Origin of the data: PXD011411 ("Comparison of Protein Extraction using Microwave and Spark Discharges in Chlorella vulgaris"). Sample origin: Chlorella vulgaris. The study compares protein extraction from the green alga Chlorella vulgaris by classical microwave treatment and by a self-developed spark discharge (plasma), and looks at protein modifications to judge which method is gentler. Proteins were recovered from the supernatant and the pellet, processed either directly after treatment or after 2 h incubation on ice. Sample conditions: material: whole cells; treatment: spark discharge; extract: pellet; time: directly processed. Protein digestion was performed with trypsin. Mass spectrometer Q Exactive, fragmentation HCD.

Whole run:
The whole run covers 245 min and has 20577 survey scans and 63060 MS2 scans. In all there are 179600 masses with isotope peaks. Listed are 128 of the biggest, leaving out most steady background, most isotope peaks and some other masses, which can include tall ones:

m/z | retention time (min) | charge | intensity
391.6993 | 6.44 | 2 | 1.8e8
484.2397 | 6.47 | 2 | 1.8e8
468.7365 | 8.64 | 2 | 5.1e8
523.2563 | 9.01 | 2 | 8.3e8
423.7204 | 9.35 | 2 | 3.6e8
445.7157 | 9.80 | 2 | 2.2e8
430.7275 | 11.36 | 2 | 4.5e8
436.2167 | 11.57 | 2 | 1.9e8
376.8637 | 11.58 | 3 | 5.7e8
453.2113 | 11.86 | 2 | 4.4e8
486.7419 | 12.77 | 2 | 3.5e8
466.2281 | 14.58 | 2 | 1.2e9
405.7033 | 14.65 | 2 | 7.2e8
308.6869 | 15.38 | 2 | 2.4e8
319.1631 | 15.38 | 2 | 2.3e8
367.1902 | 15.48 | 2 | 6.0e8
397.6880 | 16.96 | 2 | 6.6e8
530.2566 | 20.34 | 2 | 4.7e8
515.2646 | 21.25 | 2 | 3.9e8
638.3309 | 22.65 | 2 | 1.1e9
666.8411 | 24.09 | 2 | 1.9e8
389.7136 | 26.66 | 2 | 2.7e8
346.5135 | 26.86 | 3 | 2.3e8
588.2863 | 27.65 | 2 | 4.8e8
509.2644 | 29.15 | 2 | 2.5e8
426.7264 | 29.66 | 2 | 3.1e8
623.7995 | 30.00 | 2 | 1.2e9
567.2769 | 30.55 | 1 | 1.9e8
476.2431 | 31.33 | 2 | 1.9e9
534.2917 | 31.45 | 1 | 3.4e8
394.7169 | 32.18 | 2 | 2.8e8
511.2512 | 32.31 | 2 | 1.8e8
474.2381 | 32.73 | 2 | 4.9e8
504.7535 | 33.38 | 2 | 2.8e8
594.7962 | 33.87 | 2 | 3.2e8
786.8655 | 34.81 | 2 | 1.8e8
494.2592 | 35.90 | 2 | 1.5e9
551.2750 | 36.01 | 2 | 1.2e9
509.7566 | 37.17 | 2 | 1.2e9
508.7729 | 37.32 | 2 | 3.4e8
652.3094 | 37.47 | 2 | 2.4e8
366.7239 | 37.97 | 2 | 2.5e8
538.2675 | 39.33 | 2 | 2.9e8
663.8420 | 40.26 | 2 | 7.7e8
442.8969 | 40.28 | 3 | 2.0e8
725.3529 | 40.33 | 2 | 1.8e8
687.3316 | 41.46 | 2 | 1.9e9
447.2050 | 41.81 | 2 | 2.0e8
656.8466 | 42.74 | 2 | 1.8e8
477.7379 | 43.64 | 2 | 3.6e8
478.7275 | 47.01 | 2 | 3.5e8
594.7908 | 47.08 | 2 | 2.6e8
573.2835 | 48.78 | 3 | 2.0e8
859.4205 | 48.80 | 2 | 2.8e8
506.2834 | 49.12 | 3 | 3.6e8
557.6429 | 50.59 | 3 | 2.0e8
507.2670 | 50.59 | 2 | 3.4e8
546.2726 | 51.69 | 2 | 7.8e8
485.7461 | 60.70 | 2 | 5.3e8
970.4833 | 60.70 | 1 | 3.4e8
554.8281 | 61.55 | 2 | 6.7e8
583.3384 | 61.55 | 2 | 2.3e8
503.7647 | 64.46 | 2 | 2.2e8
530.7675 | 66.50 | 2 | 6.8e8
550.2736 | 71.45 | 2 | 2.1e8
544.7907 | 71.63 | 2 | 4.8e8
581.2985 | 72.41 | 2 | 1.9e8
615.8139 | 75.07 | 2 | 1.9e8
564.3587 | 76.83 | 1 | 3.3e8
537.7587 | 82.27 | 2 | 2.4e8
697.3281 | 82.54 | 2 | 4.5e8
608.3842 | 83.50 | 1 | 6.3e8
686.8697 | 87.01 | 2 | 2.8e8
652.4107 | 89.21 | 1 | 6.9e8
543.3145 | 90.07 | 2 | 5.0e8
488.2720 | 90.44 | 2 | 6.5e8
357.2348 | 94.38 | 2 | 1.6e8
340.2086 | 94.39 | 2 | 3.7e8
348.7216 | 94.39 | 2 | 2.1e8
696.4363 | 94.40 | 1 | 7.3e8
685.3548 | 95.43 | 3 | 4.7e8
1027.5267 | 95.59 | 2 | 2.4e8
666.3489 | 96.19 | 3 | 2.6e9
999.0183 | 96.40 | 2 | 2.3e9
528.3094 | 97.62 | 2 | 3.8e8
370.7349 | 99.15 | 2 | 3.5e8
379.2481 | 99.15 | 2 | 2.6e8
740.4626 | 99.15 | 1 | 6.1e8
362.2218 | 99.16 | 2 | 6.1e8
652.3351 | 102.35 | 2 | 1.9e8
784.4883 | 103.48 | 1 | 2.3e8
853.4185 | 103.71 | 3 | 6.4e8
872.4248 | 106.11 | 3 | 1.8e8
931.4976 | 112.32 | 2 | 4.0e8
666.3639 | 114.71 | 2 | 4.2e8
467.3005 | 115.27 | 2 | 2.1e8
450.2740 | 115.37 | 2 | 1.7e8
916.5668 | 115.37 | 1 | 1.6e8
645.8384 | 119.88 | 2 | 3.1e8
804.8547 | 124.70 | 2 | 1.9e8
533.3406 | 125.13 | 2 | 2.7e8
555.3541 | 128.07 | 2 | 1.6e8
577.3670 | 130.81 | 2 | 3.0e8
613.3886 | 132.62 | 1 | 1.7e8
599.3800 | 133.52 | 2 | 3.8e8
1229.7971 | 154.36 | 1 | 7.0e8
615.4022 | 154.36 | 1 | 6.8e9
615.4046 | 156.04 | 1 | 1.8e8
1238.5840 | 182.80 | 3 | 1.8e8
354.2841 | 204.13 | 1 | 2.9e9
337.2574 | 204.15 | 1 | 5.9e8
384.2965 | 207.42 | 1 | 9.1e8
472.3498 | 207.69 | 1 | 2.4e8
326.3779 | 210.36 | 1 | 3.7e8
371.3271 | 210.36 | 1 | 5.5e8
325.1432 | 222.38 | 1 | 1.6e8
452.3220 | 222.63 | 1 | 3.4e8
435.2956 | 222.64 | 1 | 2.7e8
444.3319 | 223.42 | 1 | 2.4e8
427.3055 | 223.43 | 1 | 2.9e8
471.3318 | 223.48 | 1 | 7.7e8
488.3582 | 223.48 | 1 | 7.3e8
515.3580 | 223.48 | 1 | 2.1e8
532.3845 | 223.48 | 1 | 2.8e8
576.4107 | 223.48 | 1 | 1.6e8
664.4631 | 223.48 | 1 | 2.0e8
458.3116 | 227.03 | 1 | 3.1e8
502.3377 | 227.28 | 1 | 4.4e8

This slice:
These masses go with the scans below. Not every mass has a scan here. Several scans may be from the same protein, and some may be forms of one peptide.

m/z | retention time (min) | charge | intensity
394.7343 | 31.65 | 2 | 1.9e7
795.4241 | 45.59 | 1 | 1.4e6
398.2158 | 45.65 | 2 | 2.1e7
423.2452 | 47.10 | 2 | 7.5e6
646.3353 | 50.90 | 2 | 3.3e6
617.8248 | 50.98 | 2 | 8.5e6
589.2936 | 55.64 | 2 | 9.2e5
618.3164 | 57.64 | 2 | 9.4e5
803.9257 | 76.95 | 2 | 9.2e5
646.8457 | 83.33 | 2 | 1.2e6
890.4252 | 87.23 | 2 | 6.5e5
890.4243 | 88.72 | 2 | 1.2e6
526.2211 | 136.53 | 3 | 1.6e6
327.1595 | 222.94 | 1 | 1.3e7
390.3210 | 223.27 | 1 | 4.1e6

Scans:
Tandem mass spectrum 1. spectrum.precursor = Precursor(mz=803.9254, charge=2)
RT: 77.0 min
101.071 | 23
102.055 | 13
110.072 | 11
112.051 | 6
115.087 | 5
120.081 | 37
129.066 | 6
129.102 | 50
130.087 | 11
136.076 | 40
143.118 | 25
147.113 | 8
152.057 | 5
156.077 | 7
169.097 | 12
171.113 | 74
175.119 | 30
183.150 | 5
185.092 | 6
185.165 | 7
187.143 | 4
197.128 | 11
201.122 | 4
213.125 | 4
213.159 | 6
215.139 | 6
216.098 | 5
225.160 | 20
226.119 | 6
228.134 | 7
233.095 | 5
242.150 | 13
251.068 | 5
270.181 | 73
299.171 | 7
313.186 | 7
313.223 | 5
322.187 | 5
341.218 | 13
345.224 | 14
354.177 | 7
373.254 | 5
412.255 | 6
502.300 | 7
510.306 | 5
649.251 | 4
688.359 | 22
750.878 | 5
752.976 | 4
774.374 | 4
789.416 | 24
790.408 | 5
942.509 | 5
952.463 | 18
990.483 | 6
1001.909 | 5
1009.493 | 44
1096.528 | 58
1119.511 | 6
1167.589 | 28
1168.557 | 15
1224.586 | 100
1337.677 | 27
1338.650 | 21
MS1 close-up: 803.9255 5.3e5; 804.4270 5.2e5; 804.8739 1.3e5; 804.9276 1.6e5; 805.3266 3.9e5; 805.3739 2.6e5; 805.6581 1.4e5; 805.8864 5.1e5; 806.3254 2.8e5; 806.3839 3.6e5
Peak identities: [(175.119, "y1"), (373.254, "y3"), (502.300, "y4"), (688.359, "y6"), (789.416, "y7"), (952.463, "y8"), (1009.493, "y9"), (1096.528, "y10"), (1224.586, "y12"), (1337.677, "y13"), (171.113, "b2"), (270.181, "b3"), (143.118, "a2"), (101.071, "internal-GA-CO"), (129.066, "internal-GA"), (185.165, "internal-VL-CO"), (213.159, "internal-VL"), (216.098, "internal-GAS"), (242.150, "internal-LGA"), (341.218, "internal-AVLG"), (102.055, "E immonium"), (136.076, "Y immonium")]
Leading candidate: VAVLGASGYTGEEVVR - 0.99
From: Probable N-acetyl-gamma-glutamyl-phosphate reductase, chloroplastic (D9Q98_002381, A0A9D4TWB0)

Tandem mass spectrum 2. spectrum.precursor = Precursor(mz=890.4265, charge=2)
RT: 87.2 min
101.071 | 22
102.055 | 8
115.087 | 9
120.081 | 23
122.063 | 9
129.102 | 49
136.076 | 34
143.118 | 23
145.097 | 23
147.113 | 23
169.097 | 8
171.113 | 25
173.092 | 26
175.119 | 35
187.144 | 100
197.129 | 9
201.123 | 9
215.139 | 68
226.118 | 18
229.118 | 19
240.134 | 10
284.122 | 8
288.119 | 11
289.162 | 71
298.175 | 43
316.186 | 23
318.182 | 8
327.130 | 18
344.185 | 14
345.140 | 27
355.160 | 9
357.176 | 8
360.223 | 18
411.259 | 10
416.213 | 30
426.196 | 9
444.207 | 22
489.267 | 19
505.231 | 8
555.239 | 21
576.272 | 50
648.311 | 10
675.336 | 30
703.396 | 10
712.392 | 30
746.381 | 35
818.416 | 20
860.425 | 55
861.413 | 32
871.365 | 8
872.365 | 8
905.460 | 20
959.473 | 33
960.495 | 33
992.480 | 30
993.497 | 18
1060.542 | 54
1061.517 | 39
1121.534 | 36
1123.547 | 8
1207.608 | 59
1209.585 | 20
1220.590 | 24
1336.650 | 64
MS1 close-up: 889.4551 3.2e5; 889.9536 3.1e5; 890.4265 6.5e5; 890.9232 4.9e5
Peak identities: [(175.119, "y1"), (289.162, "y2"), (505.231, "y4"), (576.272, "y5"), (675.336, "y6"), (746.381, "y7"), (860.425, "y8"), (1060.542, "y10"), (1207.608, "y11"), (1336.650, "y12"), (173.092, "b2"), (288.119, "b3"), (345.140, "b4"), (444.207, "b5"), (327.130, "b4-H2O"), (426.196, "b5-H2O"), (555.239, "b6-H2O"), (145.097, "a2"), (416.213, "a5"), (143.118, "internal-AV-CO"), (171.113, "internal-AV"), (201.123, "internal-TV"), (229.118, "internal-VE"), (102.055, "E immonium"), (120.081, "F immonium")]
Leading candidate: TADGVEFTVNAVATDNR - 0.99
From: Uncharacterized protein (D9Q98_002867, A0A9D4TUC4)
Likely interfering peptide: TITLEVESSDTIENVK/2 at m/z 889.46, with y1 147.113, b2 215.139, b3 316.186, y3 360.223, y4 489.267, y6 703.396, y8 905.460, b9 960.495, y10 1121.534

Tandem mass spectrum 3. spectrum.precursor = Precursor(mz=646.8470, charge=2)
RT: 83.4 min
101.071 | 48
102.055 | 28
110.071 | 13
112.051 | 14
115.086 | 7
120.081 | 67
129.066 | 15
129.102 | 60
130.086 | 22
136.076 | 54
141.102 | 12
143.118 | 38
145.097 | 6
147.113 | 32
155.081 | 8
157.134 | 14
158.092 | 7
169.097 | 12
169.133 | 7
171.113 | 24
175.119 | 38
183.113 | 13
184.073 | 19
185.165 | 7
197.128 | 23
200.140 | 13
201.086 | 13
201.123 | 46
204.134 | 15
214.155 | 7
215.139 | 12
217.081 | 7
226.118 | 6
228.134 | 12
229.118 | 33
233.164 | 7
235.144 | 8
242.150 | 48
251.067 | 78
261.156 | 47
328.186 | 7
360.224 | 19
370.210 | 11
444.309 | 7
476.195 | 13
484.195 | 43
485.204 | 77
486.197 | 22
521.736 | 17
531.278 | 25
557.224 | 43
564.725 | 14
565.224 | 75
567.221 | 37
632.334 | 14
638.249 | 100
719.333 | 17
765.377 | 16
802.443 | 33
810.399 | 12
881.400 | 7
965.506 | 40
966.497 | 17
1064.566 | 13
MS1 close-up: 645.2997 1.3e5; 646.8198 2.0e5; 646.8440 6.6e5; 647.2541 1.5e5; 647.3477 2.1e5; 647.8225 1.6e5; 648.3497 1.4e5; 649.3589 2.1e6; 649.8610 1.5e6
Peak identities: [(175.119, "y1"), (531.278, "y4"), (632.334, "y5"), (802.443, "y7"), (965.506, "y8"), (1064.566, "y9"), (229.118, "b2"), (328.186, "b3"), (158.092, "y1-NH3"), (102.055, "a1"), (201.123, "a2"), (136.076, "Y immonium")]
Leading candidate: EVVYGLTELNR - 0.99
From: Probable N-acetyl-gamma-glutamyl-phosphate reductase, chloroplastic (D9Q98_002381, A0A9D4TWB0)

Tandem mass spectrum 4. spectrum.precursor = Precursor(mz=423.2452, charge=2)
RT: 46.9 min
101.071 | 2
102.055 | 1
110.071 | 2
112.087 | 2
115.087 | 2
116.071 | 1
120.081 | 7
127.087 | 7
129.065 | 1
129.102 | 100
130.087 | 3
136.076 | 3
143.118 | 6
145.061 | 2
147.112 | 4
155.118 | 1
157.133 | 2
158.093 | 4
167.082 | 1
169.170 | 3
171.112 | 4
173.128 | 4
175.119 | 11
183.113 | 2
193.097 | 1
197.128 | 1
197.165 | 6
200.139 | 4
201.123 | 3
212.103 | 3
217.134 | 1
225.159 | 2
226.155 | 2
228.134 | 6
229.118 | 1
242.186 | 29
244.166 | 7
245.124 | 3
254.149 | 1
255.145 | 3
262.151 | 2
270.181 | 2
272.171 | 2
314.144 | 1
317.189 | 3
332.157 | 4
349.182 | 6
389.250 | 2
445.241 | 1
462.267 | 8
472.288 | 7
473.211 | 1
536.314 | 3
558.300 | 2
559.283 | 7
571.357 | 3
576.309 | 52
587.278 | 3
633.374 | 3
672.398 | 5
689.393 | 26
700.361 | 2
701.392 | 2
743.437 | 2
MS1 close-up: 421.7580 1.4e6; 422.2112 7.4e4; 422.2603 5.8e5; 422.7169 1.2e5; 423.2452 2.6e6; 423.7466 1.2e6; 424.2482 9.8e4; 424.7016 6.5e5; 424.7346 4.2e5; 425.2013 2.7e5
Peak identities: [(175.119, "y1"), (262.151, "y2"), (349.182, "y3"), (462.267, "y4"), (576.309, "y5"), (689.393, "y6"), (270.181, "b2"), (158.093, "y1-NH3"), (245.124, "y2-NH3"), (332.157, "y3-NH3"), (445.241, "y4-NH3"), (558.300, "y5-H2O"), (559.283, "y5-NH3"), (129.102, "a1"), (242.186, "a2"), (173.128, "internal-LS-CO"), (183.113, "internal-LS-H2O"), (200.139, "internal-LN-CO"), (201.123, "internal-LS"), (228.134, "internal-LN"), (112.087, "R-NH3 immonium")]
Leading candidate: [+57.0215]-VLNLSSR - 0.85
From: Uncharacterized protein (D9Q98_002867, A0A9D4TUC4)

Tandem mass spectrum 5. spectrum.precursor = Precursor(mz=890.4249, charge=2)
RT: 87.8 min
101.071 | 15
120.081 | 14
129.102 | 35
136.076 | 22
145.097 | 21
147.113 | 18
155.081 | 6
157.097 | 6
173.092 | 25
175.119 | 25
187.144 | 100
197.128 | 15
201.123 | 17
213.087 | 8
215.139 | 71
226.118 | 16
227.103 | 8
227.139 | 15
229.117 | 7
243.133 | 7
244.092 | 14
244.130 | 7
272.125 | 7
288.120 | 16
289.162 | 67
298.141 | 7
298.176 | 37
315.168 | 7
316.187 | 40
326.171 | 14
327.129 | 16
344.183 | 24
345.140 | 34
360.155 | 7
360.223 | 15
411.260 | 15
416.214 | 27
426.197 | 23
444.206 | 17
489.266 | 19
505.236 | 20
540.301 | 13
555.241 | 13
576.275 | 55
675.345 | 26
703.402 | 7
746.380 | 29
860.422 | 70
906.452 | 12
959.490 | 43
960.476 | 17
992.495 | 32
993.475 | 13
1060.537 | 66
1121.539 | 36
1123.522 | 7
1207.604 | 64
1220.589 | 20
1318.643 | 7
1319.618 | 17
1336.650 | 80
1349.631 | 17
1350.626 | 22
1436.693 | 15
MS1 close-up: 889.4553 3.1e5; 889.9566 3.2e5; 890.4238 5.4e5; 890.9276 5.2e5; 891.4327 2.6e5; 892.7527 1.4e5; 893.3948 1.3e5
Same precursor as scan 2. Recurring here: scan 2's y4, y5, y6, y7, y8, y10, y11 and y12.
Peak identities: [(175.119, "y1"), (289.162, "y2"), (505.236, "y4"), (576.275, "y5"), (675.345, "y6"), (746.380, "y7"), (860.422, "y8"), (959.490, "y9"), (1060.537, "y10"), (1207.604, "y11"), (1336.650, "y12"), (173.092, "b2"), (288.120, "b3"), (345.140, "b4"), (444.206, "b5"), (1318.643, "y12-H2O"), (1319.618, "y12-NH3"), (155.081, "b2-H2O"), (327.129, "b4-H2O"), (426.197, "b5-H2O"), (555.241, "b6-H2O"), (145.097, "a2"), (416.214, "a5"), (129.102, "internal-GV-CO"), (157.097, "internal-GV"), (201.123, "internal-TV"), (229.117, "internal-VE"), (244.092, "internal-ADG"), (272.125, "internal-DGV"), (315.168, "internal-TVN"), (120.081, "F immonium")]
Leading candidate: TADGVEFTVNAVATDNR - 0.99
From: Uncharacterized protein (D9Q98_002867, A0A9D4TUC4)
Likely interfering peptide: TITLEVESSDTIENVK/2 at m/z 889.46, with y1 147.113, b2 215.139, b3 316.187, y3 360.223, y4 489.266, y6 703.402, y9 992.495

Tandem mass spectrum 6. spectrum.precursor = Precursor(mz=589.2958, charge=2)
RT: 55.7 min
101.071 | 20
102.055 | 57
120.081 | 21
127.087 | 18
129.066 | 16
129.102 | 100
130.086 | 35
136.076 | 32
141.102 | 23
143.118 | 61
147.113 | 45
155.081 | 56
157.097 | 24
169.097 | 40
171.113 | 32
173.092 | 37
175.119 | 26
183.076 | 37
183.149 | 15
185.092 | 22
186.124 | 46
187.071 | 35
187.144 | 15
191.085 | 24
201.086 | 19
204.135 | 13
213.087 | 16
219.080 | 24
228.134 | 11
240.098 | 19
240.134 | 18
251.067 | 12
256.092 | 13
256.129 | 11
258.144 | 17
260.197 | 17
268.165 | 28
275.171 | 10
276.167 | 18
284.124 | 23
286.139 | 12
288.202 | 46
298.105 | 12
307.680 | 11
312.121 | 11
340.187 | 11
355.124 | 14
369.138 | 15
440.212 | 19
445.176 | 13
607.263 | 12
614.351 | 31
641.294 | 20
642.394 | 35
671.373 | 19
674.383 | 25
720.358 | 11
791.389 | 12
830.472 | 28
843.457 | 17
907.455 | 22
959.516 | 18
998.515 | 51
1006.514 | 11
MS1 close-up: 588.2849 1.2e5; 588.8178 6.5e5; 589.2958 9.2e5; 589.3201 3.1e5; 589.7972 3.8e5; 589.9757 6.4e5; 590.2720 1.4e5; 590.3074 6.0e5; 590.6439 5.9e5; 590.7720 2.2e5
Peak identities: [(175.119, "y1"), (288.202, "y2"), (674.383, "y6"), (830.472, "y8"), (959.516, "y9"), (219.080, "b2"), (155.081, "b2-CH4SO"), (284.124, "b3-CH4SO"), (440.212, "b5-CH4SO"), (191.085, "a2"), (102.055, "E immonium")]
Leading candidate: M[+15.9949]AEGVTVADLR - 0.65
From: Probable N-acetyl-gamma-glutamyl-phosphate reductase, chloroplastic (D9Q98_002381, A0A9D4TWB0), if the peptide is right

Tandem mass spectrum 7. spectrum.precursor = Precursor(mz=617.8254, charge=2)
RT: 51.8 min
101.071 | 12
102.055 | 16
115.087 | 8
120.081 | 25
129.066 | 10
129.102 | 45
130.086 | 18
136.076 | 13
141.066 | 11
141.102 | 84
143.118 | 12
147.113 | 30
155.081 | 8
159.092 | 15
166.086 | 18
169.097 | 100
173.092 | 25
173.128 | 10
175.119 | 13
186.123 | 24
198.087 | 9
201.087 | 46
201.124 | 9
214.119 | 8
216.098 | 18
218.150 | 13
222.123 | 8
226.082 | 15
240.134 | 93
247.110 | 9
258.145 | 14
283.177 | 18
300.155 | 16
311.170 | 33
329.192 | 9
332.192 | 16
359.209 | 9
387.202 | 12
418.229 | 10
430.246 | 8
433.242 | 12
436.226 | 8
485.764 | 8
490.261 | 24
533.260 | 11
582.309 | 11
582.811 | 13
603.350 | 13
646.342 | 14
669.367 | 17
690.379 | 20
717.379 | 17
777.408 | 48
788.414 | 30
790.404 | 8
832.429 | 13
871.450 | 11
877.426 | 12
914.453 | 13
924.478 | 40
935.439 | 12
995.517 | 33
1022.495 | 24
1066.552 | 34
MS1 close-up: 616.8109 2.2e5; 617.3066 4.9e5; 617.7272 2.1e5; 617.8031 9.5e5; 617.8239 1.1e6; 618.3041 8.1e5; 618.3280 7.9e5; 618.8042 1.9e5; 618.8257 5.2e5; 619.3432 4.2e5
Peak identities: [(147.113, "y1"), (218.150, "y2"), (332.192, "y3"), (433.242, "y4"), (490.261, "y5"), (603.350, "y6"), (690.379, "y7"), (777.408, "y8"), (924.478, "y9"), (995.517, "y10"), (1066.552, "y11"), (582.309, "y12^2"), (169.097, "b2"), (240.134, "b3"), (311.170, "b4"), (129.102, "y1-H2O"), (130.086, "y1-NH3"), (201.124, "y2-NH3"), (222.123, "b3-H2O"), (141.102, "a2"), (283.177, "a4"), (198.087, "internal-TN-H2O"), (216.098, "internal-TN"), (258.145, "internal-SLG"), (387.202, "internal-PAAF"), (120.081, "F immonium"), (582.811, "y12^2 13C")]
Leading candidate: APAAFSSLGTNAK - 0.99
From: Uncharacterized protein (D9Q98_002867, A0A9D4TUC4)
Likely interfering peptide: AEVM[+15.9949]AALDAAEK/2 at m/z 617.80, with b2 201.087, b3 300.155, y4 418.229, y5 533.260, y6 646.342, y7 717.379, y8 788.414

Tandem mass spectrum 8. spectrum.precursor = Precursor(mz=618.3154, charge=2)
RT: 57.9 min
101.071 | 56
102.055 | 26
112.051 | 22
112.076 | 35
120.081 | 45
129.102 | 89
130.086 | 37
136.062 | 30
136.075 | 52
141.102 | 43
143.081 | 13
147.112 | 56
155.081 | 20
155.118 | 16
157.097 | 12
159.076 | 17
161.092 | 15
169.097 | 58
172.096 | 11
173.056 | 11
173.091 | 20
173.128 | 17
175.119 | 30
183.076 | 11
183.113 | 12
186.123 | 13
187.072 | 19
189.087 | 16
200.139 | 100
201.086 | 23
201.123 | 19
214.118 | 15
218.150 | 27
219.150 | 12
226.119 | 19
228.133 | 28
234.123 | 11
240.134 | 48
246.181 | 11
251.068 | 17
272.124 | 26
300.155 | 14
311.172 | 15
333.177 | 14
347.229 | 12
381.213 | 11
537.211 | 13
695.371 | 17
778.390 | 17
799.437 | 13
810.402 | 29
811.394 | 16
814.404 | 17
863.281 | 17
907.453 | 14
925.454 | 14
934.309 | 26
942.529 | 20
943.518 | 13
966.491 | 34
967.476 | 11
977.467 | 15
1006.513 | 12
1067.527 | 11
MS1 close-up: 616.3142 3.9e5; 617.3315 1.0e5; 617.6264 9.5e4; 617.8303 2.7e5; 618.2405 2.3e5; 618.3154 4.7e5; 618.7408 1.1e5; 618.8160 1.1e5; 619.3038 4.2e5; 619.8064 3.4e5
Relative to scan 7, the neutral mass is about 0.98 Da heavier. The peaks in common include scan 7's b2, b3, b4, y1 and y2. Moved by the same mass: that scan's y3 to 333.177, y8 to 778.390, y9 to 925.454, y11 to 1067.527.
Peak identities: [(147.112, "y1"), (218.150, "y2"), (333.177, "y3"), (778.390, "y8"), (925.454, "y9"), (1067.527, "y11"), (169.097, "b2"), (240.134, "b3"), (311.172, "b4"), (129.102, "y1-H2O"), (130.086, "y1-NH3"), (200.139, "y2-H2O"), (201.123, "y2-NH3"), (907.453, "y9-H2O"), (141.102, "a2"), (120.081, "F immonium")]
Leading candidate: APAAFSSLGTN[+0.9840]AK - 0.98
From: Uncharacterized protein (D9Q98_002867, A0A9D4TUC4)

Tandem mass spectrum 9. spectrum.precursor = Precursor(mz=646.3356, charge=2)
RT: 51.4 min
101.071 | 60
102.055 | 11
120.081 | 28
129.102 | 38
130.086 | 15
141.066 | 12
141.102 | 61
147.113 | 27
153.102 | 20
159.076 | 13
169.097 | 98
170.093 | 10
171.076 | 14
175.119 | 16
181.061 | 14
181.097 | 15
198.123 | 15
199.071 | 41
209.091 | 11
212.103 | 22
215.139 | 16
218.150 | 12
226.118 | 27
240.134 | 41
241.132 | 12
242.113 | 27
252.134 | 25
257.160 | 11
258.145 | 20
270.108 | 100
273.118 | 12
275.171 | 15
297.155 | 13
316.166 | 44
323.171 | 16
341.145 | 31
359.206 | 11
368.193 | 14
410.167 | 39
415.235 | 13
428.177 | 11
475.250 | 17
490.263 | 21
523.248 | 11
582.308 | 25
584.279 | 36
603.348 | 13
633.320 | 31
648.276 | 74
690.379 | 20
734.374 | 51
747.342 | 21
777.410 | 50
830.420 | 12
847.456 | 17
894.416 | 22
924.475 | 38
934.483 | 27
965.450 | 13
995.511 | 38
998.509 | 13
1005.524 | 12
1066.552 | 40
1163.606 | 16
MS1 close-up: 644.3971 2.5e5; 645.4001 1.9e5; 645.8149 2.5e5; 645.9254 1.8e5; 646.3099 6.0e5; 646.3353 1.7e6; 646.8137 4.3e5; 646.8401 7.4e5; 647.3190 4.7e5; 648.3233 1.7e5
Compared with scan 7, this peptide measures about 57.02 Da heavier. Shared peaks include scan 7's y5, y6, y7, y8, y9, y10, y11 and y12^2. Moved by the same mass: scan 7's b2 to 226.118, b3 to 297.155, b4 to 368.193.
Peak identities: [(147.113, "y1"), (218.150, "y2"), (490.263, "y5"), (603.348, "y6"), (690.379, "y7"), (777.410, "y8"), (924.475, "y9"), (995.511, "y10"), (1066.552, "y11"), (1163.606, "y12"), (582.308, "y12^2"), (226.118, "b2"), (297.155, "b3"), (368.193, "b4"), (129.102, "y1-H2O"), (130.086, "y1-NH3"), (584.279, "b6-H2O"), (101.071, "a1"), (198.123, "a2"), (240.134, "internal-PAA"), (258.145, "internal-SLG"), (273.118, "internal-GTN"), (120.081, "F immonium")]
Leading candidate: [+57.0215]-APAAFSSLGTNAK - 0.80
From: Uncharacterized protein (D9Q98_002867, A0A9D4TUC4), if the peptide is right

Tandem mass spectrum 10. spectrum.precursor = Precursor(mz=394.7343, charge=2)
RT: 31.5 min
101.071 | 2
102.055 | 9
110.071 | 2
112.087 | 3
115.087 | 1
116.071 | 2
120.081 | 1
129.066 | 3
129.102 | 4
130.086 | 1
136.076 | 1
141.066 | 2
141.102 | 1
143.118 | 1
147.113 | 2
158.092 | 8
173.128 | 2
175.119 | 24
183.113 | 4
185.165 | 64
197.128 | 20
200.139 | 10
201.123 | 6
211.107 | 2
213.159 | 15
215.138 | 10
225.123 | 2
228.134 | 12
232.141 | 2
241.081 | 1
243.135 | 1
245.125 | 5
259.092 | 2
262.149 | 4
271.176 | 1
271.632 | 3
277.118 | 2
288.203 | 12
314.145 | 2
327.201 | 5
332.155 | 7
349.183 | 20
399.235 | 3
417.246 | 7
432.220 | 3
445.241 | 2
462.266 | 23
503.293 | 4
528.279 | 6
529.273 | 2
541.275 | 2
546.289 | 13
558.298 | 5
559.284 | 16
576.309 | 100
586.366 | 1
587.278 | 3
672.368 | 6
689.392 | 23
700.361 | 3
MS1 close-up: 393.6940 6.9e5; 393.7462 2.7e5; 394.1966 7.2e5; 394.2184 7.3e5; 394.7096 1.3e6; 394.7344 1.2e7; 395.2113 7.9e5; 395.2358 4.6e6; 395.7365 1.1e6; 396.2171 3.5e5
Relative to scan 4, the neutral mass is about 57.02 Da lighter. Recurring here: that scan's y1, y2, y3, y4, y5 and y6. Moved by the same mass: that scan's b2 to 213.159.
Peak identities: [(175.119, "y1"), (262.149, "y2"), (349.183, "y3"), (462.266, "y4"), (576.309, "y5"), (689.392, "y6"), (213.159, "b2"), (327.201, "b3"), (158.092, "y1-NH3"), (245.125, "y2-NH3"), (332.155, "y3-NH3"), (445.241, "y4-NH3"), (558.298, "y5-H2O"), (559.284, "y5-NH3"), (672.368, "y6-NH3"), (185.165, "a2"), (173.128, "internal-LS-CO"), (183.113, "internal-LS-H2O"), (200.139, "internal-LN-CO"), (201.123, "internal-LS"), (228.134, "internal-LN"), (112.087, "R-NH3 immonium")]
Leading candidate: VLNLSSR - 0.99
From: Uncharacterized protein (D9Q98_002867, A0A9D4TUC4)

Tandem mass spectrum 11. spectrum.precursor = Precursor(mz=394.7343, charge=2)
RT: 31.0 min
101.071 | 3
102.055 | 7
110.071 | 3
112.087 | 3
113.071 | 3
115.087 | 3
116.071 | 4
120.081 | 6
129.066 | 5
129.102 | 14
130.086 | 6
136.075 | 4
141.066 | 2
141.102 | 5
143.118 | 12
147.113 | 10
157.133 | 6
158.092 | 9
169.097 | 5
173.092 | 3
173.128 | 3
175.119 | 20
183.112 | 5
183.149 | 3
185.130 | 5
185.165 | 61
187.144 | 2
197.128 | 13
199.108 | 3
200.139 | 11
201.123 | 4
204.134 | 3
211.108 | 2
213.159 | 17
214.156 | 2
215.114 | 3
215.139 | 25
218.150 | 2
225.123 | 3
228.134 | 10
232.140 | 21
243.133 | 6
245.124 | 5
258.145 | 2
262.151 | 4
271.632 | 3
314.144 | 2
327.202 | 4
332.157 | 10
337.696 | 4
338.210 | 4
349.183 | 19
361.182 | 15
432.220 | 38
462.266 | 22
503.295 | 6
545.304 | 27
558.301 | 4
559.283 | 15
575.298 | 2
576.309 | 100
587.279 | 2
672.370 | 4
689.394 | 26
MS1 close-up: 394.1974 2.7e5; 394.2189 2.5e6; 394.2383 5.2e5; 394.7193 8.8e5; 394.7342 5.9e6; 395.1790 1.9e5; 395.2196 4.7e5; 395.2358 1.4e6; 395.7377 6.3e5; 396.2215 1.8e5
Same precursor as scan 10. Shared peaks include that scan's b2, b3, y1, y2, y3, y4, y5 and y6.
Peak identities: [(175.119, "y1"), (262.151, "y2"), (349.183, "y3"), (462.266, "y4"), (576.309, "y5"), (689.394, "y6"), (213.159, "b2"), (327.202, "b3"), (158.092, "y1-NH3"), (245.124, "y2-NH3"), (332.157, "y3-NH3"), (558.301, "y5-H2O"), (559.283, "y5-NH3"), (672.370, "y6-NH3"), (185.165, "a2"), (173.128, "internal-LS-CO"), (183.112, "internal-LS-H2O"), (200.139, "internal-LN-CO"), (201.123, "internal-LS"), (228.134, "internal-LN"), (112.087, "R-NH3 immonium")]
Leading candidate: VLNLSSR - 0.99
From: Uncharacterized protein (D9Q98_002867, A0A9D4TUC4)

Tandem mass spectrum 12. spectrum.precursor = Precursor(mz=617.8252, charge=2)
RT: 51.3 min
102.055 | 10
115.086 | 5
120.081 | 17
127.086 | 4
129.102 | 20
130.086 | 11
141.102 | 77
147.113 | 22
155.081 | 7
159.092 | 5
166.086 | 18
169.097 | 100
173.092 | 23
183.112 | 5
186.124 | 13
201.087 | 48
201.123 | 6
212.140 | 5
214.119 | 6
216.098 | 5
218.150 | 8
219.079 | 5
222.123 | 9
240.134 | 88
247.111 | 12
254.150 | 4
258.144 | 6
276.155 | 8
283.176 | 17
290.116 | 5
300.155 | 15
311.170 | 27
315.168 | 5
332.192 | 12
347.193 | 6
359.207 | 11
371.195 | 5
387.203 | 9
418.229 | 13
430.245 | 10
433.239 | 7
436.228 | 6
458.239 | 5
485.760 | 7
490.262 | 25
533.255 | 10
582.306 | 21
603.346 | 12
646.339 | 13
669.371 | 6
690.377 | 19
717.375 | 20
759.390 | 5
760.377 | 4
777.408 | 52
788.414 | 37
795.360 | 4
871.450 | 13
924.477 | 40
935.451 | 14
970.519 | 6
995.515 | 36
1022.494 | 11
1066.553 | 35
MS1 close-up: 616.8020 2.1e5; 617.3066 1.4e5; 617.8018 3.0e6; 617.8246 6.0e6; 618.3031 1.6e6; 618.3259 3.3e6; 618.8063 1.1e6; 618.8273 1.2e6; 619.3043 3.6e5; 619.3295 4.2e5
Same precursor as scan 7. The peaks in common include that scan's y5, y6, y7, y8, y9, y10, y11 and y12^2.
Peak identities: [(147.113, "y1"), (218.150, "y2"), (332.192, "y3"), (433.239, "y4"), (490.262, "y5"), (603.346, "y6"), (690.377, "y7"), (777.408, "y8"), (924.477, "y9"), (995.515, "y10"), (1066.553, "y11"), (582.306, "y12^2"), (169.097, "b2"), (240.134, "b3"), (311.170, "b4"), (458.239, "b5"), (129.102, "y1-H2O"), (130.086, "y1-NH3"), (201.123, "y2-NH3"), (315.168, "y3-NH3"), (760.377, "y8-NH3"), (222.123, "b3-H2O"), (141.102, "a2"), (212.140, "a3"), (283.176, "a4"), (430.245, "a5"), (216.098, "internal-TN"), (258.144, "internal-SLG"), (387.203, "internal-PAAF"), (120.081, "F immonium")]
Leading candidate: APAAFSSLGTNAK - 0.99
From: Uncharacterized protein (D9Q98_002867, A0A9D4TUC4)

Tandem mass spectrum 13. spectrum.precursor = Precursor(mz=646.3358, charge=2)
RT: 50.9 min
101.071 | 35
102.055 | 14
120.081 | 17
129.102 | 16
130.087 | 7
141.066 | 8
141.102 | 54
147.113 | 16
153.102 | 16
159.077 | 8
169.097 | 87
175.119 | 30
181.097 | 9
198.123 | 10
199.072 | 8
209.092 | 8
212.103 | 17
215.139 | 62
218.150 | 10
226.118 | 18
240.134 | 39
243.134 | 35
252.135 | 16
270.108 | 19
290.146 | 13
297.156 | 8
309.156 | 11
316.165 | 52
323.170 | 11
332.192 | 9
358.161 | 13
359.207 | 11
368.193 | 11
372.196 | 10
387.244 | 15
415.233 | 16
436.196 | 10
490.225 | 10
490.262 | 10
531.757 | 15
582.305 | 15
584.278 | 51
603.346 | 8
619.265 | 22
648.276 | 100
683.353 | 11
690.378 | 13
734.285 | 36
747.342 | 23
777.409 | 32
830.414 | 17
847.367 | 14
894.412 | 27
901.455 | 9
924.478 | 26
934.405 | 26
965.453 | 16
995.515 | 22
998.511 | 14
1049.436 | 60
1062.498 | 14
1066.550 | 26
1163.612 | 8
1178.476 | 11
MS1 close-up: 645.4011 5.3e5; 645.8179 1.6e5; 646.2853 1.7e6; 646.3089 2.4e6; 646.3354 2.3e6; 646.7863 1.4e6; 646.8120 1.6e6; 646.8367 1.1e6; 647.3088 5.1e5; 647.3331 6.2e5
Compared with scan 7, the neutral mass is about 57.02 Da heavier. Recurring here: scan 7's y5, y6, y7, y8, y9, y10, y11 and y12^2. Shifted by that mass: that scan's b2 to 226.118, b3 to 297.156, b4 to 368.193.
Peak identities: [(147.113, "y1"), (218.150, "y2"), (332.192, "y3"), (490.262, "y5"), (603.346, "y6"), (690.378, "y7"), (777.409, "y8"), (924.478, "y9"), (995.515, "y10"), (1066.550, "y11"), (1163.612, "y12"), (582.305, "y12^2"), (226.118, "b2"), (297.156, "b3"), (368.193, "b4"), (129.102, "y1-H2O"), (130.087, "y1-NH3"), (415.233, "y4-H2O"), (584.278, "b6-H2O"), (101.071, "a1"), (198.123, "a2"), (240.134, "internal-PAA"), (120.081, "F immonium")]
Leading candidate: [+57.0215]-APAAFSSLGTNAK - 0.80
From: Uncharacterized protein (D9Q98_002867, A0A9D4TUC4), if the peptide is right

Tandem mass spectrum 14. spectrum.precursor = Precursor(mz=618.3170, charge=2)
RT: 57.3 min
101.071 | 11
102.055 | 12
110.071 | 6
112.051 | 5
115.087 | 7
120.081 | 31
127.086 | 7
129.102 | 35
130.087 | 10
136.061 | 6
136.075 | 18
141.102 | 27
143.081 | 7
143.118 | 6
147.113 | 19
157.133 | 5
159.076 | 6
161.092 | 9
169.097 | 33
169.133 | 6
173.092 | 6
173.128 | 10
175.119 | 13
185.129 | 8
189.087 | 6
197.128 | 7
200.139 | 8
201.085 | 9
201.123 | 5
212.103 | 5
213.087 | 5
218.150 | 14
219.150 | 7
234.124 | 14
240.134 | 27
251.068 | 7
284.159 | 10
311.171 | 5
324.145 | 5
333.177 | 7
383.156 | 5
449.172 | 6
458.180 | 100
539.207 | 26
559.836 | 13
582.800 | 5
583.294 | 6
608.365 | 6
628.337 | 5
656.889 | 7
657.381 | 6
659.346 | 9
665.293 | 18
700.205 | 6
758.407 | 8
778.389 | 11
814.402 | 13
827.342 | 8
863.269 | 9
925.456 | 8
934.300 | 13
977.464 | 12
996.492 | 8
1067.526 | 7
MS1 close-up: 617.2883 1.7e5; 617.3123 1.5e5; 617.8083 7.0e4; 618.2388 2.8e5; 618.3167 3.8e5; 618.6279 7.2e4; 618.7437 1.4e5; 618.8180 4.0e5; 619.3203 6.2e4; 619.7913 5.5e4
Same precursor as scan 8. Shared peaks include scan 8's b3, b4, y1, y2, y3, y8, y9 and y11.
Peak identities: [(147.113, "y1"), (218.150, "y2"), (333.177, "y3"), (778.389, "y8"), (925.456, "y9"), (996.492, "y10"), (1067.526, "y11"), (582.800, "y12^2"), (169.097, "b2"), (240.134, "b3"), (311.171, "b4"), (129.102, "y1-H2O"), (130.087, "y1-NH3"), (200.139, "y2-H2O"), (201.123, "y2-NH3"), (141.102, "a2"), (120.081, "F immonium")]
Leading candidate: APAAFSSLGTN[+0.9840]AK - 0.99
From: Uncharacterized protein (D9Q98_002867, A0A9D4TUC4)

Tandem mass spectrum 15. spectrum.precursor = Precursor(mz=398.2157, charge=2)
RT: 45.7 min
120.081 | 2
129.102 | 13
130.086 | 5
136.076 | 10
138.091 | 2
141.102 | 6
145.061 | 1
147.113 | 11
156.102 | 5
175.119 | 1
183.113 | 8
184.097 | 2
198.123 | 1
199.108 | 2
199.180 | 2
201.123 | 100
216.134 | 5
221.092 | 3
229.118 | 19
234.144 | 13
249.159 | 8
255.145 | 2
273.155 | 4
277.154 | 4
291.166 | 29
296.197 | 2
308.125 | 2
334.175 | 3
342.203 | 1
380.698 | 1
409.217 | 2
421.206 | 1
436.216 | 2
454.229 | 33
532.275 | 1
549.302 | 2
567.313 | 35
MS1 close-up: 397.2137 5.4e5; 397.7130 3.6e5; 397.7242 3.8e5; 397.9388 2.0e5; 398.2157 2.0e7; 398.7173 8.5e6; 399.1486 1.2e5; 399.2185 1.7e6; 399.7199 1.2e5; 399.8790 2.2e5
Peak identities: [(147.113, "y1"), (234.144, "y2"), (291.166, "y3"), (454.229, "y4"), (567.313, "y5"), (229.118, "b2"), (342.203, "b3"), (129.102, "y1-H2O"), (130.086, "y1-NH3"), (216.134, "y2-H2O"), (273.155, "y3-H2O"), (436.216, "y4-H2O"), (549.302, "y5-H2O"), (201.123, "a2"), (145.061, "internal-GS"), (221.092, "internal-YG"), (249.159, "internal-LY-CO"), (277.154, "internal-LY"), (308.125, "internal-YGS"), (334.175, "internal-LYG"), (421.206, "internal-LYGS"), (136.076, "Y immonium")]
Leading candidate: DLLYGSK - 0.99
From: Uncharacterized protein (D9Q98_002867, A0A9D4TUC4)

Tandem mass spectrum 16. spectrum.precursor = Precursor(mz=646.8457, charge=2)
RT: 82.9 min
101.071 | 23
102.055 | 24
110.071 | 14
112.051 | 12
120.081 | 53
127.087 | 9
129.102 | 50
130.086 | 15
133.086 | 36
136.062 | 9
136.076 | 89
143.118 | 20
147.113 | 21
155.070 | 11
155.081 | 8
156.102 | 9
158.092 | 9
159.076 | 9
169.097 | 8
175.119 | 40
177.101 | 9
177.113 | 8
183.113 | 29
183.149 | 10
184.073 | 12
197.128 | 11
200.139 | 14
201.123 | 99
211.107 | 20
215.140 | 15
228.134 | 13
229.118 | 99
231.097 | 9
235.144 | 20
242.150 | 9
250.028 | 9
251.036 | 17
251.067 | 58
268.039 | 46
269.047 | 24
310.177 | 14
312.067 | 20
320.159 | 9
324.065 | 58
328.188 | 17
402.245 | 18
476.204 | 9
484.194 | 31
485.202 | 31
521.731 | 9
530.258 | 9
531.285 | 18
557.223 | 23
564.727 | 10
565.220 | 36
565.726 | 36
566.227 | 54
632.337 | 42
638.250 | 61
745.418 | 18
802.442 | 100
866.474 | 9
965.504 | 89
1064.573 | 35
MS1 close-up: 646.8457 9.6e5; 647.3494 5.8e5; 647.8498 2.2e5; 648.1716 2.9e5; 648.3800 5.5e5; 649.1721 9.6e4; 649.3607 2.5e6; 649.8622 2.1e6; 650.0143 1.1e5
The same precursor as scan 3. Recurring here: that scan's b2, b3, y1, y4, y5, y7, y8 and y9.
Peak identities: [(175.119, "y1"), (402.245, "y3"), (531.285, "y4"), (632.337, "y5"), (745.418, "y6"), (802.442, "y7"), (965.504, "y8"), (1064.573, "y9"), (229.118, "b2"), (328.188, "b3"), (158.092, "y1-NH3"), (211.107, "b2-H2O"), (310.177, "b3-H2O"), (530.258, "b5-H2O"), (102.055, "a1"), (201.123, "a2"), (197.128, "internal-LT-H2O"), (200.139, "internal-LN-CO"), (215.140, "internal-LT"), (228.134, "internal-LN"), (231.097, "internal-TE"), (320.159, "internal-VYG"), (136.076, "Y immonium")]
Leading candidate: EVVYGLTELNR - 0.99
From: Probable N-acetyl-gamma-glutamyl-phosphate reductase, chloroplastic (D9Q98_002381, A0A9D4TWB0)

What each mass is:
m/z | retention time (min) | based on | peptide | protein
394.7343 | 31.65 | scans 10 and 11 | VLNLSSR | Uncharacterized protein (A0A9D4TUC4)
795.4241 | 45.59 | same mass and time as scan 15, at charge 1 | DLLYGSK | Uncharacterized protein (A0A9D4TUC4)
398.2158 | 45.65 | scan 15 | DLLYGSK | Uncharacterized protein (A0A9D4TUC4)
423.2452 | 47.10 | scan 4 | [+57.0215]-VLNLSSR | Uncharacterized protein (A0A9D4TUC4)
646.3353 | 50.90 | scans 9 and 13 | [+57.0215]-APAAFSSLGTNAK (uncertain) | Uncharacterized protein (A0A9D4TUC4), if the peptide is right
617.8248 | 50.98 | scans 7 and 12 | APAAFSSLGTNAK | Uncharacterized protein (A0A9D4TUC4)
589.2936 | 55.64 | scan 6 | M[+15.9949]AEGVTVADLR (uncertain) | Probable N-acetyl-gamma-glutamyl-phosphate reductase, chloroplastic (A0A9D4TWB0), if the peptide is right
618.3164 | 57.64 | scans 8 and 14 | APAAFSSLGTN[+0.9840]AK | Uncharacterized protein (A0A9D4TUC4)
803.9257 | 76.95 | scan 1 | VAVLGASGYTGEEVVR | Probable N-acetyl-gamma-glutamyl-phosphate reductase, chloroplastic (A0A9D4TWB0)
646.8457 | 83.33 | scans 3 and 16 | EVVYGLTELNR | Probable N-acetyl-gamma-glutamyl-phosphate reductase, chloroplastic (A0A9D4TWB0)
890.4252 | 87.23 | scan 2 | TADGVEFTVNAVATDNR | Uncharacterized protein (A0A9D4TUC4)
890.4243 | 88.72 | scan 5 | TADGVEFTVNAVATDNR | Uncharacterized protein (A0A9D4TUC4)
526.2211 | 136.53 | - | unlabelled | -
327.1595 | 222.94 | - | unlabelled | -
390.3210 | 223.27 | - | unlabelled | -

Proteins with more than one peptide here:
- Scans 1, 3 and 16: 2 peptides of Probable N-acetyl-gamma-glutamyl-phosphate reductase, chloroplastic (D9Q98_002381, A0A9D4TWB0). These scans cover residues 46-61 and 167-177 of its 387 residues. Scan 6 may belong here too.
- Scans 2, 4, 5, 7, 8, 10, 11, 12, 14 and 15: 4 peptides of Uncharacterized protein (D9Q98_002867, A0A9D4TUC4). These scans cover residues 2-21 and 30-53 of its 275 residues. Scans 9 and 13 may belong here too.